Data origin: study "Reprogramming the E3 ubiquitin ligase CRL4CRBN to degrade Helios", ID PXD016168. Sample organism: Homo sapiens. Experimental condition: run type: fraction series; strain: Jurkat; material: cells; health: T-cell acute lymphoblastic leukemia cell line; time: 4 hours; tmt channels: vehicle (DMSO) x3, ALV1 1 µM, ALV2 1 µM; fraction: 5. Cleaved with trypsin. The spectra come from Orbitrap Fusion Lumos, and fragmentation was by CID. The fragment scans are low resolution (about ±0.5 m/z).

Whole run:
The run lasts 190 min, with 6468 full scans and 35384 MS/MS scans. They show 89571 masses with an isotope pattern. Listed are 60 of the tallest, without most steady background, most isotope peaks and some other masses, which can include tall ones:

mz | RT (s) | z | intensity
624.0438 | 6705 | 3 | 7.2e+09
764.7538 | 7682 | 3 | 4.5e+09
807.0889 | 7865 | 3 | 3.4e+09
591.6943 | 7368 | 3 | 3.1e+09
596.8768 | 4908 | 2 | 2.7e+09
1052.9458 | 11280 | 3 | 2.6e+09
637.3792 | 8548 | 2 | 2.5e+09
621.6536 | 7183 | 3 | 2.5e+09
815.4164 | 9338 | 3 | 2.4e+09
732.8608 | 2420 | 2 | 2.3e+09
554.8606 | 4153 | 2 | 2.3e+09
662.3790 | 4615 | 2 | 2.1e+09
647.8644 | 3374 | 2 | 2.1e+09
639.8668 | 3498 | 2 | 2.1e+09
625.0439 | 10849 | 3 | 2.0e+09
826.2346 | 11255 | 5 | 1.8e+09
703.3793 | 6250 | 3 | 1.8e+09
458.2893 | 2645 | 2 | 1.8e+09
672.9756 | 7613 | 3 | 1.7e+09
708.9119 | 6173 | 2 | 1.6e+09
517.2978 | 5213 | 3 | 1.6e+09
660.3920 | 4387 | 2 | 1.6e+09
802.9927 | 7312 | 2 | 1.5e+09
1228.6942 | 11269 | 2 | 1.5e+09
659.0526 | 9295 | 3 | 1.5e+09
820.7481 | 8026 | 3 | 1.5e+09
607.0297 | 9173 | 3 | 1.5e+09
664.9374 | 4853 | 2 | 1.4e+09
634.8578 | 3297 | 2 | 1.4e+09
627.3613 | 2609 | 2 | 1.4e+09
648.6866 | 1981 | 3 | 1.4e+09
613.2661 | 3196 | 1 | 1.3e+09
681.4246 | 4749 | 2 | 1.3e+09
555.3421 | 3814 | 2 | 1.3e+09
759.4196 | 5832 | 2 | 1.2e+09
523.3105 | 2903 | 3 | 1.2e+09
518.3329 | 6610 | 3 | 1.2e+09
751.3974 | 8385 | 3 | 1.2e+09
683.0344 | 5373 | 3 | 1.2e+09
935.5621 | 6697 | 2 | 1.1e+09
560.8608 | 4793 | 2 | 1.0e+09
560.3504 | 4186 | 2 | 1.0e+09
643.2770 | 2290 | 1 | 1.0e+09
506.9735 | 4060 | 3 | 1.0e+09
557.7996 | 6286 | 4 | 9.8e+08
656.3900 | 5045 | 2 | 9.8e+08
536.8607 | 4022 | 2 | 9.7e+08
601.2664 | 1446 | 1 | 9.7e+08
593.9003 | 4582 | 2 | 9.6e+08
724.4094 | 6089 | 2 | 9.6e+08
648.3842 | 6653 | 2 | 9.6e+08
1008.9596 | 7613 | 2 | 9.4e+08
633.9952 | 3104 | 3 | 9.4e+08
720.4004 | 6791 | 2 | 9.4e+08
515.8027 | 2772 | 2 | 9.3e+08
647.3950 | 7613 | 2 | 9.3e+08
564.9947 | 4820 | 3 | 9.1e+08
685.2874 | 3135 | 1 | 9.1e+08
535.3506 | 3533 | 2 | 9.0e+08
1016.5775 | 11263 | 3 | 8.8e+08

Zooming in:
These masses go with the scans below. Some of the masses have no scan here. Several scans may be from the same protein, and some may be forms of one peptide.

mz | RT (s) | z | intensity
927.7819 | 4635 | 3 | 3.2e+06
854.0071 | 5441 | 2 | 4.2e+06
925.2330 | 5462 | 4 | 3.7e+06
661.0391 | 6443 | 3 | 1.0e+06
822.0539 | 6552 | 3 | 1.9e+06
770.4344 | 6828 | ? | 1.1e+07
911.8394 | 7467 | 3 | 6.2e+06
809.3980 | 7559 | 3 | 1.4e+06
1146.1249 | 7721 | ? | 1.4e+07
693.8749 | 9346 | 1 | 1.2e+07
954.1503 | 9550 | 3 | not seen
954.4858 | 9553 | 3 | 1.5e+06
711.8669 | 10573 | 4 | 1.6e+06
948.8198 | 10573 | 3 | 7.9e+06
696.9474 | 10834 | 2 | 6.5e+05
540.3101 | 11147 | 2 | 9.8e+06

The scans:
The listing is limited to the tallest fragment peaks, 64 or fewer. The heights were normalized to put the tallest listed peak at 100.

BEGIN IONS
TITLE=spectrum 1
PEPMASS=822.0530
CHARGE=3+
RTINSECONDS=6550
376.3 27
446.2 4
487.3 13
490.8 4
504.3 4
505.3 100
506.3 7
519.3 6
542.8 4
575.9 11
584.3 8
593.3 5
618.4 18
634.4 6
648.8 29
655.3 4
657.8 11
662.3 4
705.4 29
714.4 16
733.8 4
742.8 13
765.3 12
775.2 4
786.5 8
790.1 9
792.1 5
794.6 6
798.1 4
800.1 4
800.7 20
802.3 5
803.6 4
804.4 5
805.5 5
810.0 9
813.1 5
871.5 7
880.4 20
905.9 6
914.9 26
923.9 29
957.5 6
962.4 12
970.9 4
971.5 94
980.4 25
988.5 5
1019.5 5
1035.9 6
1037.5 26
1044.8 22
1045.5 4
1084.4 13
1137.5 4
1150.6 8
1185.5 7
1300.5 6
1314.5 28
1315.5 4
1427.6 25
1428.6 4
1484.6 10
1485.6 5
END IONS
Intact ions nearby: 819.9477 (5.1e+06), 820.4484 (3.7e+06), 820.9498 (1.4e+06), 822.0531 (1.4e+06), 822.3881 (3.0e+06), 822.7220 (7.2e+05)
Likeliest peptide: (tmt)-QEFMDGM(ox)TELGC(cam)DSIEK(tmt)
ID confidence: 85%
Other possibilities: (tmt)-QEFM(ox)DGMTELGC(cam)DSIEK(tmt), 10%
Source protein: DCN1-like protein 1 (DCUN1D1, Q96GG9)
Labelled peaks for the leading candidate: 376.3 = y1, 487.3 = b2, 490.8 = y6²⁺, 505.3 = y2, 506.3 = y2 isotope, 519.3 = y7²⁺, 575.9 = y8²⁺, 584.3 = b8-H2O²⁺, 593.3 = b8²⁺, 618.4 = y3, 634.4 = b3, 648.8 = b9-H2O²⁺, 657.8 = b9²⁺, 705.4 = y4, 714.4 = b10²⁺, 733.8 = b11-H2O²⁺, 742.8 = b11²⁺, 765.3 = b4, 802.3 = y5-H2O, 871.5 = b13-H2O²⁺, 880.4 = b5, 914.9 = b14-H2O²⁺, 923.9 = b14²⁺, 962.4 = y6-H2O, 971.5 = b15-H2O²⁺, 980.4 = y6, 1019.5 = y7-H2O, 1035.9 = b16-H2O²⁺, 1037.5 = y7, 1044.8 = b16²⁺, 1084.4 = b7, 1150.6 = y8, 1185.5 = b8, 1314.5 = b9, 1315.5 = b9 isotope, 1427.6 = b10, 1428.6 = b10 isotope, 1484.6 = b11, 1485.6 = b11 isotope

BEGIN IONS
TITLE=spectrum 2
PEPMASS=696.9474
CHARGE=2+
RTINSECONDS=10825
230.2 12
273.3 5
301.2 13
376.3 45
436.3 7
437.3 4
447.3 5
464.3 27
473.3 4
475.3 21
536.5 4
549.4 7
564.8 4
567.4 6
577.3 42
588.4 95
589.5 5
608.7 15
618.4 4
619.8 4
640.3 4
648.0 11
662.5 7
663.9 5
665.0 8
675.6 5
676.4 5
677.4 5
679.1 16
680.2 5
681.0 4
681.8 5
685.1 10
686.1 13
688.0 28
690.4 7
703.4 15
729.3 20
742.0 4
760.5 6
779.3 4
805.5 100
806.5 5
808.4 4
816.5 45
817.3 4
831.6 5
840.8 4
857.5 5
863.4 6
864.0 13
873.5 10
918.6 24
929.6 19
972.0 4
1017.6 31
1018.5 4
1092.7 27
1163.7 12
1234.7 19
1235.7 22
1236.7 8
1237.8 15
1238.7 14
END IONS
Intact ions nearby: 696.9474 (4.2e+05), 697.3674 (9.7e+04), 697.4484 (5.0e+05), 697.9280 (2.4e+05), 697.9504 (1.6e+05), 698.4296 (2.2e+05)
Likeliest peptide: (tmt)-AYILN(deam)LVK(tmt)
ID confidence: 99%
Source protein: T-complex protein 1 subunit delta (CCT4, P50991)
Labelled peaks: 273.3 = a1, 301.2 = b1, 376.3 = y1, 436.3 = a2, 464.3 = b2, 475.3 = y2, 549.4 = a3, 577.3 = b3, 588.4 = y3, 589.5 = y3 isotope, 662.5 = a4, 688.0 = precursor-H2O²⁺, 690.4 = b4, 703.4 = y4, 805.5 = b5, 806.5 = b5 isotope, 816.5 = y5, 817.3 = y5 isotope, 918.6 = b6, 929.6 = y6, 1017.6 = b7, 1018.5 = b7 isotope, 1092.7 = y7

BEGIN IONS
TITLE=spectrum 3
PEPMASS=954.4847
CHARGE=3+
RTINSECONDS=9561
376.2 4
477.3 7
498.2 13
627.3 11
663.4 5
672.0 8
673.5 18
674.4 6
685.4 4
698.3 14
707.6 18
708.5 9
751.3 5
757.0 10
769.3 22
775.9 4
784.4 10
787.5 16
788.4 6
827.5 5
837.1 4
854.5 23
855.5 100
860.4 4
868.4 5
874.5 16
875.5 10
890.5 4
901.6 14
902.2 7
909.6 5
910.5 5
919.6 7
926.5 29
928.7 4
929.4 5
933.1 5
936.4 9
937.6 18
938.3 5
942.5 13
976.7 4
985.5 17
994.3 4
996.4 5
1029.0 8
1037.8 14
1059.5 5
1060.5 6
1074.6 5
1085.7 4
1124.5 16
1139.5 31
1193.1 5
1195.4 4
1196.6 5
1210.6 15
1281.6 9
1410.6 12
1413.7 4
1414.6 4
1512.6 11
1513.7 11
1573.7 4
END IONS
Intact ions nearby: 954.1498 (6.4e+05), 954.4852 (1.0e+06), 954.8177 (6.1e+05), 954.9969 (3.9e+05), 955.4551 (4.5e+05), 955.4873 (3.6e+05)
Likeliest peptide: (tmt)-SFPNAYNTAM(ox)AVC(cam)NSISNPVTK(tmt) with an M+1 precursor
ID confidence: 98%
Source protein: mRNA-capping enzyme (RNGTT, O60942)
Labelled peaks: 376.2 = y1, 477.3 = y2, 672.0 = b10²⁺, 673.5 = y4, 674.4 = y4 isotope, 698.3 = b11-H2O²⁺, 707.6 = b11²⁺, 757.0 = b12²⁺, 787.5 = y5, 788.4 = y5 isotope, 837.1 = b13²⁺, 874.5 = y6, 875.5 = y6 isotope, 919.6 = y15²⁺, 937.6 = b15²⁺, 976.7 = y16²⁺, 1037.8 = b17²⁺, 1074.6 = y8, 1124.5 = b8, 1413.7 = b11, 1414.6 = b11 isotope, 1512.6 = b12, 1513.7 = b12 isotope

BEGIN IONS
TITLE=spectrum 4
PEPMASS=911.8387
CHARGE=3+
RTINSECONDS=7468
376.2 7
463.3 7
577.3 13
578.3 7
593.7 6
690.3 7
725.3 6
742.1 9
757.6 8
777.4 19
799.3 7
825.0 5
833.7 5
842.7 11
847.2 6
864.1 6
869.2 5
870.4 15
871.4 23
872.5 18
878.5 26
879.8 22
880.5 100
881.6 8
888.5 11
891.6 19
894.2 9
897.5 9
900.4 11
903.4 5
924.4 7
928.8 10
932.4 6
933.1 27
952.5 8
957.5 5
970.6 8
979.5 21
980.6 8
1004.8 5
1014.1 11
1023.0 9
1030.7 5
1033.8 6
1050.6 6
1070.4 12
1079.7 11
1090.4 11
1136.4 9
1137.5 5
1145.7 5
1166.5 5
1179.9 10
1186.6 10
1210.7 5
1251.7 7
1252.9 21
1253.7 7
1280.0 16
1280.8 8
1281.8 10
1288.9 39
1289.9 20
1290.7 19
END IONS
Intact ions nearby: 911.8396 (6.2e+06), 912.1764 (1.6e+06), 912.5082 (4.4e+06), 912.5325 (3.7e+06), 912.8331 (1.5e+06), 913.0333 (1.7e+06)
Likeliest peptide: (tmt)-PVELSDRETLLNSATTSLNSK(tmt)
ID confidence: 99%
Source protein: T-complex protein 1 subunit delta (CCT4, P50991)
Labelled peaks: 376.2 = y1, 463.3 = y2, 577.3 = y3, 690.3 = y4, 742.1 = b11²⁺, 777.4 = y5, 842.7 = b13²⁺, 870.4 = b6, 878.5 = y6, 928.8 = b15²⁺, 979.5 = y7, 980.6 = y7 isotope, 1023.0 = b17²⁺, 1050.6 = y8, 1090.4 = y18²⁺, 1136.4 = b19²⁺, 1145.7 = y19-H2O²⁺, 1179.9 = b20²⁺, 1251.7 = y10

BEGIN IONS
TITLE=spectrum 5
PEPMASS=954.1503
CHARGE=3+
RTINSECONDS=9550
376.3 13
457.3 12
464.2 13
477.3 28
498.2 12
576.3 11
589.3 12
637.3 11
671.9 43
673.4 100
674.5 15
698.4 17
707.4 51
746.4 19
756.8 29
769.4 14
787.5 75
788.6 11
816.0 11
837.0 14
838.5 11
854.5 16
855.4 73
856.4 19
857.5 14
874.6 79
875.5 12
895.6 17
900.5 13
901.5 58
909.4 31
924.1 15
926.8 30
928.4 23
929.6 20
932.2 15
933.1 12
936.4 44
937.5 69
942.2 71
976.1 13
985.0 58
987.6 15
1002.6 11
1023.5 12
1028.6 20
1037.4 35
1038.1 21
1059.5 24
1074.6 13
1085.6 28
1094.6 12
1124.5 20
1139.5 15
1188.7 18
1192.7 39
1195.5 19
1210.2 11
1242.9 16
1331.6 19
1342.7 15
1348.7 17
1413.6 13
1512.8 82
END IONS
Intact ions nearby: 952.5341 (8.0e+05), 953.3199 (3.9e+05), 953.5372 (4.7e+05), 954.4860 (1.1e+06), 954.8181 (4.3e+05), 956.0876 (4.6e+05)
Likeliest peptide: (tmt)-SFPNAYNTAM(ox)AVC(cam)NSISNPVTK(tmt)
ID confidence: 99%
Source protein: mRNA-capping enzyme (RNGTT, O60942)
Labelled peaks: 376.3 = y1, 464.2 = b2, 477.3 = y2, 576.3 = y3, 671.9 = b10²⁺, 673.4 = y4, 674.5 = y4 isotope, 698.4 = b11-H2O²⁺, 707.4 = b11²⁺, 746.4 = b5, 756.8 = b12²⁺, 787.5 = y5, 788.6 = y5 isotope, 837.0 = b13²⁺, 874.6 = y6, 875.5 = y6 isotope, 909.4 = b6, 928.4 = b15-H2O²⁺, 937.5 = b15²⁺, 985.0 = b16-H2O²⁺, 987.6 = y7, 1023.5 = b7, 1028.6 = b17-H2O²⁺, 1037.4 = b17²⁺, 1074.6 = y8, 1094.6 = b18²⁺, 1124.5 = b8, 1188.7 = y9, 1192.7 = b20²⁺, 1195.5 = b9, 1242.9 = b21²⁺, 1331.6 = y10-NH3, 1342.7 = b10, 1348.7 = y10, 1413.6 = b11, 1512.8 = b12

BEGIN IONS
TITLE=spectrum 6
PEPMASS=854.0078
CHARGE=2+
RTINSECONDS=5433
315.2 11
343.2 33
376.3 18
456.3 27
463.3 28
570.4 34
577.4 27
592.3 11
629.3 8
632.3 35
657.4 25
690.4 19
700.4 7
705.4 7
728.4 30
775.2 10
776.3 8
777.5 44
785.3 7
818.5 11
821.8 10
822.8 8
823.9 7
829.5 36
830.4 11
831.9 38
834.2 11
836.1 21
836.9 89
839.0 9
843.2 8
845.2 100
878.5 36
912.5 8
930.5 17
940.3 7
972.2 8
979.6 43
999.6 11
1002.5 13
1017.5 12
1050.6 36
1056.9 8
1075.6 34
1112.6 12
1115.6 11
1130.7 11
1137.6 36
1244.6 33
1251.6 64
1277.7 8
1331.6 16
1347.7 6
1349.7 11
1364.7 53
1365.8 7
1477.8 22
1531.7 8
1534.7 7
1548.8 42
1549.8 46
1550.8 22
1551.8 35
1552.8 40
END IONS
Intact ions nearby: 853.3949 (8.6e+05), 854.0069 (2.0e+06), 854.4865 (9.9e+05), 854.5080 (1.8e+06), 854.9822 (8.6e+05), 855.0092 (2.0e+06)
Relative to scan 4, the neutral mass is about 1026.49 Da lighter. Recurring here: scan 4's y2, y3, y4, y5, y6, y7, y8 and y10.
Likeliest peptide: (tmt)-LLNSATTSLNSK(tmt)
ID confidence: 99%
Source protein: T-complex protein 1 subunit delta (CCT4, P50991)
Labelled peaks: 315.2 = a1, 343.2 = b1, 376.3 = y1, 456.3 = b2, 463.3 = y2, 570.4 = b3, 577.4 = y3, 629.3 = a4, 657.4 = b4, 690.4 = y4, 700.4 = a5, 728.4 = b5, 777.5 = y5, 829.5 = b6, 830.4 = b6 isotope, 845.2 = precursor-H2O²⁺, 878.5 = y6, 912.5 = b7-H2O, 930.5 = b7, 979.6 = y7, 999.6 = b8-H2O, 1017.5 = b8, 1050.6 = y8, 1112.6 = b9-H2O, 1130.7 = b9, 1137.6 = y9, 1244.6 = b10, 1251.6 = y10, 1331.6 = b11, 1347.7 = y11-NH3, 1364.7 = y11, 1365.8 = y11 isotope

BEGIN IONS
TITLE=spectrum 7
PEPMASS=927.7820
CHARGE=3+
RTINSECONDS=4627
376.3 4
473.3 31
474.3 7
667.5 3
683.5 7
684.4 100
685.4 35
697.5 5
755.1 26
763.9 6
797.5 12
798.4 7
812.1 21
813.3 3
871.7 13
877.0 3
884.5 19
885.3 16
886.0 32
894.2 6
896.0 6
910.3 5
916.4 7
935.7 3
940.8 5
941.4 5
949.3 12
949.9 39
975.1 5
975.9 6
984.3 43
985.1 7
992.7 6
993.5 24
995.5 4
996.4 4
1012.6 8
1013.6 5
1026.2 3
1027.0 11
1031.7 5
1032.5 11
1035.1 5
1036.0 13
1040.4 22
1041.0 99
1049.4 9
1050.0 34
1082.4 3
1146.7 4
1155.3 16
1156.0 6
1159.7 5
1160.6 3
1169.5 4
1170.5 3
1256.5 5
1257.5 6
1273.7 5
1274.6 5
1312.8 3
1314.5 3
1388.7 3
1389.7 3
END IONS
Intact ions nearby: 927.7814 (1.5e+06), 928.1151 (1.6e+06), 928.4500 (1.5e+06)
Likeliest peptide: (tmt)-GSWTSC(cam)SSSSHDNFQSLPNPK(tmt)
ID confidence: 99%
Source protein: Rap guanine nucleotide exchange factor 6 (RAPGEF6, Q8TEU7)
Labelled peaks: 376.3 = y1, 473.3 = y2, 474.3 = y2 isotope, 667.5 = y4-NH3, 684.4 = y4, 685.4 = y4 isotope, 697.5 = b11²⁺, 755.1 = b12²⁺ or y11-NH3²⁺, 797.5 = y5, 798.4 = y5 isotope, 812.1 = b13²⁺, 884.5 = y6, 894.2 = y14²⁺, 949.3 = b15²⁺, 995.5 = b7, 1012.6 = y7, 1013.6 = y7 isotope, 1040.4 = b17-H2O²⁺, 1049.4 = b17²⁺, 1082.4 = b8, 1155.3 = b19²⁺, 1159.7 = y8, 1160.6 = y8 isotope, 1169.5 = b9, 1170.5 = b9 isotope, 1256.5 = b10, 1273.7 = y9, 1388.7 = y10

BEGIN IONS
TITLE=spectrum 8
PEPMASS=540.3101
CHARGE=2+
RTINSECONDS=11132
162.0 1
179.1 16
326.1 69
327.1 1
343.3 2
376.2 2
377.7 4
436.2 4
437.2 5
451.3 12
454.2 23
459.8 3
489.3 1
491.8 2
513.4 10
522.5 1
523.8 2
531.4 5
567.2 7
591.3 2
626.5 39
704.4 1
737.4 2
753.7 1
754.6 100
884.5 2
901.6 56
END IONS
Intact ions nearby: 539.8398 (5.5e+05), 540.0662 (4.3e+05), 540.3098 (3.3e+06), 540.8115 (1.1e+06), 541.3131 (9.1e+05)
Likeliest peptide: (tmt)-IGLIQFC(cam)
ID confidence: 99%
Source protein: T-complex protein 1 subunit delta (CCT4, P50991)
Labelled peaks: 179.1 = y1, 326.1 = y2, 343.3 = b1, 436.2 = y3-H2O, 437.2 = y3-NH3, 454.2 = y3, 513.4 = b3, 531.4 = precursor-H2O²⁺, 567.2 = y4, 626.5 = b4, 754.6 = b5, 901.6 = b6

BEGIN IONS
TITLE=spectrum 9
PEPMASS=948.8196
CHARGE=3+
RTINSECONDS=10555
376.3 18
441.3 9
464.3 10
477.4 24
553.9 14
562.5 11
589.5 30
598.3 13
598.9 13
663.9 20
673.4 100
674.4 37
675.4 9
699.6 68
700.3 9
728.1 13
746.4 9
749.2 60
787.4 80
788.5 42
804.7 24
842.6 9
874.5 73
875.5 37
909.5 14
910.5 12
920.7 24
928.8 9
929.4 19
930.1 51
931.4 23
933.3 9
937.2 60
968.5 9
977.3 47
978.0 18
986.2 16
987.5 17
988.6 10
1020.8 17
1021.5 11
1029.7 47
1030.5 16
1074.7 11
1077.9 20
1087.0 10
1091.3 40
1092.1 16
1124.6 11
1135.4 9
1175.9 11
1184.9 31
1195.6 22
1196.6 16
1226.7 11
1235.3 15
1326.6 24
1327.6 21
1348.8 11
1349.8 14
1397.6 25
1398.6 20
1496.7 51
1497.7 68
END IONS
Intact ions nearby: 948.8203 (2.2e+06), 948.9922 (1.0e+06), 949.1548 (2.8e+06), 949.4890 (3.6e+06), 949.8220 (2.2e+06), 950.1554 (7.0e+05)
Relative to scan 5, the neutral mass is about 15.99 Da lighter. Recurring here: that scan's y1, y2, y4, y5, y6, y7, y8 and y10. Moved by the same mass, divided by the ion's charge: that scan's b10 to 1326.6, b11 to 1397.6, b11²⁺ to 699.6, b12 to 1496.7, b12²⁺ to 749.2.
Likeliest peptide: (tmt)-SFPNAYNTAMAVC(cam)NSISNPVTK(tmt)
ID confidence: 99%
Source protein: mRNA-capping enzyme (RNGTT, O60942)
Labelled peaks: 376.3 = y1, 464.3 = b2, 477.4 = y2, 673.4 = y4, 674.4 = y4 isotope, 699.6 = b11²⁺, 746.4 = b5, 749.2 = b12²⁺, 787.4 = y5, 788.5 = y5 isotope, 874.5 = y6, 875.5 = y6 isotope, 909.5 = b6, 929.4 = b15²⁺, 968.5 = y16²⁺, 986.2 = b16²⁺, 987.5 = y7, 988.6 = y7 isotope, 1029.7 = b17²⁺, 1074.7 = y8, 1087.0 = b18²⁺, 1124.6 = b8, 1184.9 = b20²⁺, 1195.6 = b9, 1196.6 = b9 isotope, 1235.3 = b21²⁺, 1326.6 = b10, 1327.6 = b10 isotope, 1348.8 = y10, 1397.6 = b11, 1398.6 = b11 isotope, 1496.7 = b12

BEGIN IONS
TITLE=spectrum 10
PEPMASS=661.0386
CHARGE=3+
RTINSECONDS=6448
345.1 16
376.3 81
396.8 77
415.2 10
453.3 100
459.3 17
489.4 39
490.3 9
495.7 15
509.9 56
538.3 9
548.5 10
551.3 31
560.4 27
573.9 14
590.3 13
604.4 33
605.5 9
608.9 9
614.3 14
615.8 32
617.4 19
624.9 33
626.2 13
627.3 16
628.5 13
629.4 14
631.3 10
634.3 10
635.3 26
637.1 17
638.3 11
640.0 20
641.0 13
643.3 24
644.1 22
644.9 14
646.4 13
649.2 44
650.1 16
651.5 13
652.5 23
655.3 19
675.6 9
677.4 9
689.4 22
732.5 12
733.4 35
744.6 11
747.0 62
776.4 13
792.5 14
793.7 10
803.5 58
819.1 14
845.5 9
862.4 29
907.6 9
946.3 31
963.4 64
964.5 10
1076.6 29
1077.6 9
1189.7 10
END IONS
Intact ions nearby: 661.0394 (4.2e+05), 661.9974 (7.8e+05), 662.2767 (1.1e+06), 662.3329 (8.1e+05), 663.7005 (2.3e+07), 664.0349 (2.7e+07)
Likeliest peptide: (tmt)-N(deam)NPVHLITEEDLK(tmt)
ID confidence: 90%
Other possibilities: (tmt)-NN(deam)PVHLITEEDLK(tmt), 10%
Source protein: E3 UFM1-protein ligase 1 (UFL1, O94874)
Labelled peaks for the leading candidate: 345.1 = b1, 376.3 = y1, 396.8 = b5²⁺, 453.3 = b6²⁺, 459.3 = b2, 489.4 = y2, 490.3 = y2 isotope, 509.9 = b7²⁺, 538.3 = b3-H2O, 551.3 = b8-H2O²⁺, 560.4 = b8²⁺, 604.4 = y3, 605.5 = y3 isotope, 615.8 = b9-H2O²⁺, 624.9 = b9²⁺, 627.3 = a4, 655.3 = b4, 689.4 = b10²⁺, 733.4 = y4, 747.0 = b11²⁺, 803.5 = b12²⁺, 819.1 = y12²⁺, 862.4 = y5, 963.4 = y6, 964.5 = y6 isotope, 1076.6 = y7, 1077.6 = y7 isotope, 1189.7 = y8

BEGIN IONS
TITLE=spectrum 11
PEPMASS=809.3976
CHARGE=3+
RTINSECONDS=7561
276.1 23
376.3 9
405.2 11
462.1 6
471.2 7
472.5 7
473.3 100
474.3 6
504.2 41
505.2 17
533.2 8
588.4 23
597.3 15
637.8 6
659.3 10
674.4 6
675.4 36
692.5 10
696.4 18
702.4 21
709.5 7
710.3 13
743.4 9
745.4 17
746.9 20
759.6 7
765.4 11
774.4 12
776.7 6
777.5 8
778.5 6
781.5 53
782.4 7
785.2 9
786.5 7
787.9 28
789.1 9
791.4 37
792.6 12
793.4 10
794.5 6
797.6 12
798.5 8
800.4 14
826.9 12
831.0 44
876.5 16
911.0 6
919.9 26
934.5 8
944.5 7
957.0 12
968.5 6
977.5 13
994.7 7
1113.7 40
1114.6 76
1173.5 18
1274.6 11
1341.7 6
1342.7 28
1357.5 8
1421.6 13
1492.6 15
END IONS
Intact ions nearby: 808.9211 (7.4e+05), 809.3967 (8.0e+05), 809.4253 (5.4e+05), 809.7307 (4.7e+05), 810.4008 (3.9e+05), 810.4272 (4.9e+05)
Likeliest peptide: TPAEVVSTC(cam)DITFAC(cam)VSDPK(tmt)
ID confidence: 99%
Source protein: Cytokine-like nuclear factor N-PAC (GLYR1, Q49A26)
Labelled peaks: 376.3 = y1, 473.3 = y2, 474.3 = y2 isotope, 588.4 = y3, 597.3 = b6, 637.8 = b12²⁺, 675.4 = y4, 702.4 = b13-H2O²⁺, 746.9 = b14²⁺, 774.4 = y5, 826.9 = b15²⁺, 876.5 = b16²⁺, 911.0 = b17-H2O²⁺, 919.9 = b17²⁺, 934.5 = y6, 968.5 = b18-H2O²⁺, 977.5 = b18²⁺, 1114.6 = y18²⁺, 1173.5 = b11, 1274.6 = b12, 1421.6 = b13, 1492.6 = b14

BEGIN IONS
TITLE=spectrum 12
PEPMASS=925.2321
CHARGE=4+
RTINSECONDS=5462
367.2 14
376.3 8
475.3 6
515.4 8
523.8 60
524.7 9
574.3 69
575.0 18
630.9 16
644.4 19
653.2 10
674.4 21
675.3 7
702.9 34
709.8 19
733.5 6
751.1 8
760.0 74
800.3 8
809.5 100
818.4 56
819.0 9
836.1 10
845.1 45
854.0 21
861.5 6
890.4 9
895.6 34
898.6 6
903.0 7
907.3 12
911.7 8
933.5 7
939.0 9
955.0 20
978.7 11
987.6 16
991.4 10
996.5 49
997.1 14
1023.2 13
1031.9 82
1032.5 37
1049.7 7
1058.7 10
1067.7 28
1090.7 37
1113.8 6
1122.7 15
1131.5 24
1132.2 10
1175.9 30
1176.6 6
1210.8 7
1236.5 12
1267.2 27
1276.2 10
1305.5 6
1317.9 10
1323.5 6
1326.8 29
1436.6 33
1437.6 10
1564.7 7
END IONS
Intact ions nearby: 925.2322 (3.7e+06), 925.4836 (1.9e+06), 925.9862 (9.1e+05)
Likeliest peptide: (tmt)-IC(cam)EEETGSTSIQAADSTAVNGSITPTDK(tmt)K(tmt)
ID confidence: 99%
Source protein: Cytokine-like nuclear factor N-PAC (GLYR1, Q49A26)
Labelled peaks: 376.3 = y1, 523.8 = y5²⁺, 574.3 = y6²⁺, 630.9 = y7²⁺, 674.4 = y8²⁺, 702.9 = y9²⁺, 733.5 = y2, 760.0 = y10²⁺, 809.5 = y11²⁺, 818.4 = b13²⁺, 845.1 = b14-H2O²⁺ or y12²⁺, 854.0 = b14²⁺, 890.4 = b5, 895.6 = y13²⁺, 911.7 = b15²⁺, 939.0 = y14²⁺, 955.0 = b16²⁺, 987.6 = y15-H2O²⁺, 991.4 = b6, 996.5 = y15²⁺ or b17-H2O²⁺, 1023.2 = y26³⁺ or y16-H2O²⁺, 1032.5 = y16²⁺, 1058.7 = y17-H2O²⁺, 1067.7 = y17²⁺, 1090.7 = b19²⁺, 1122.7 = y18-H2O²⁺, 1131.5 = y18²⁺, 1175.9 = b21²⁺, 1210.8 = b22-H2O²⁺, 1236.5 = b9, 1267.2 = b23-H2O²⁺, 1276.2 = b23²⁺, 1305.5 = b10-H2O, 1323.5 = b10, 1326.8 = b24²⁺, 1436.6 = b11, 1437.6 = b11 isotope, 1564.7 = b12

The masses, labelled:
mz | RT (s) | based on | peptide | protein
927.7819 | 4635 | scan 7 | (tmt)-GSWTSC(cam)SSSSHDNFQSLPNPK(tmt) | RAPGEF6
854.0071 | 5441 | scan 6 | (tmt)-LLNSATTSLNSK(tmt) | CCT4
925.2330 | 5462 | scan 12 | (tmt)-IC(cam)EEETGSTSIQAADSTAVNGSITPTDK(tmt)K(tmt) | GLYR1
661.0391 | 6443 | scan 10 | (tmt)-N(deam)NPVHLITEEDLK(tmt) (site uncertain) | UFL1
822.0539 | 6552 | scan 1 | (tmt)-QEFMDGM(ox)TELGC(cam)DSIEK(tmt) (site uncertain) | DCUN1D1
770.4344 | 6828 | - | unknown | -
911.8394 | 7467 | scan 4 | (tmt)-PVELSDRETLLNSATTSLNSK(tmt) | CCT4
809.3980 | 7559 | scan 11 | TPAEVVSTC(cam)DITFAC(cam)VSDPK(tmt) | GLYR1
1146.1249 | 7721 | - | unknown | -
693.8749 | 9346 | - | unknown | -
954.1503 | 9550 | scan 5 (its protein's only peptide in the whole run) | (tmt)-SFPNAYNTAM(ox)AVC(cam)NSISNPVTK(tmt) | RNGTT (rests on one peptide)
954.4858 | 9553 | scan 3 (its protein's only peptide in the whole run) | (tmt)-SFPNAYNTAM(ox)AVC(cam)NSISNPVTK(tmt) with an M+1 precursor | RNGTT (rests on one peptide)
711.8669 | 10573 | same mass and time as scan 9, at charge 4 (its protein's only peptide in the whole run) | (tmt)-SFPNAYNTAMAVC(cam)NSISNPVTK(tmt) | RNGTT (rests on one peptide)
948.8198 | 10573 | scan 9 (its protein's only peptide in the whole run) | (tmt)-SFPNAYNTAMAVC(cam)NSISNPVTK(tmt) | RNGTT (rests on one peptide)
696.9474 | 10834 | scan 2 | (tmt)-AYILN(deam)LVK(tmt) | CCT4
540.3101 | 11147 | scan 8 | (tmt)-IGLIQFC(cam) | CCT4

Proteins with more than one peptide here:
- Scans 2, 4, 6 and 8: 4 peptides of T-complex protein 1 subunit delta (CCT4, P50991). These scans cover residues 154-174, 246-252 and 281-288 of its 539 residues.
- Scans 11 and 12: 2 peptides of Cytokine-like nuclear factor N-PAC (GLYR1, Q49A26). These scans cover residues 241-269 and 316-335 of its 553 residues.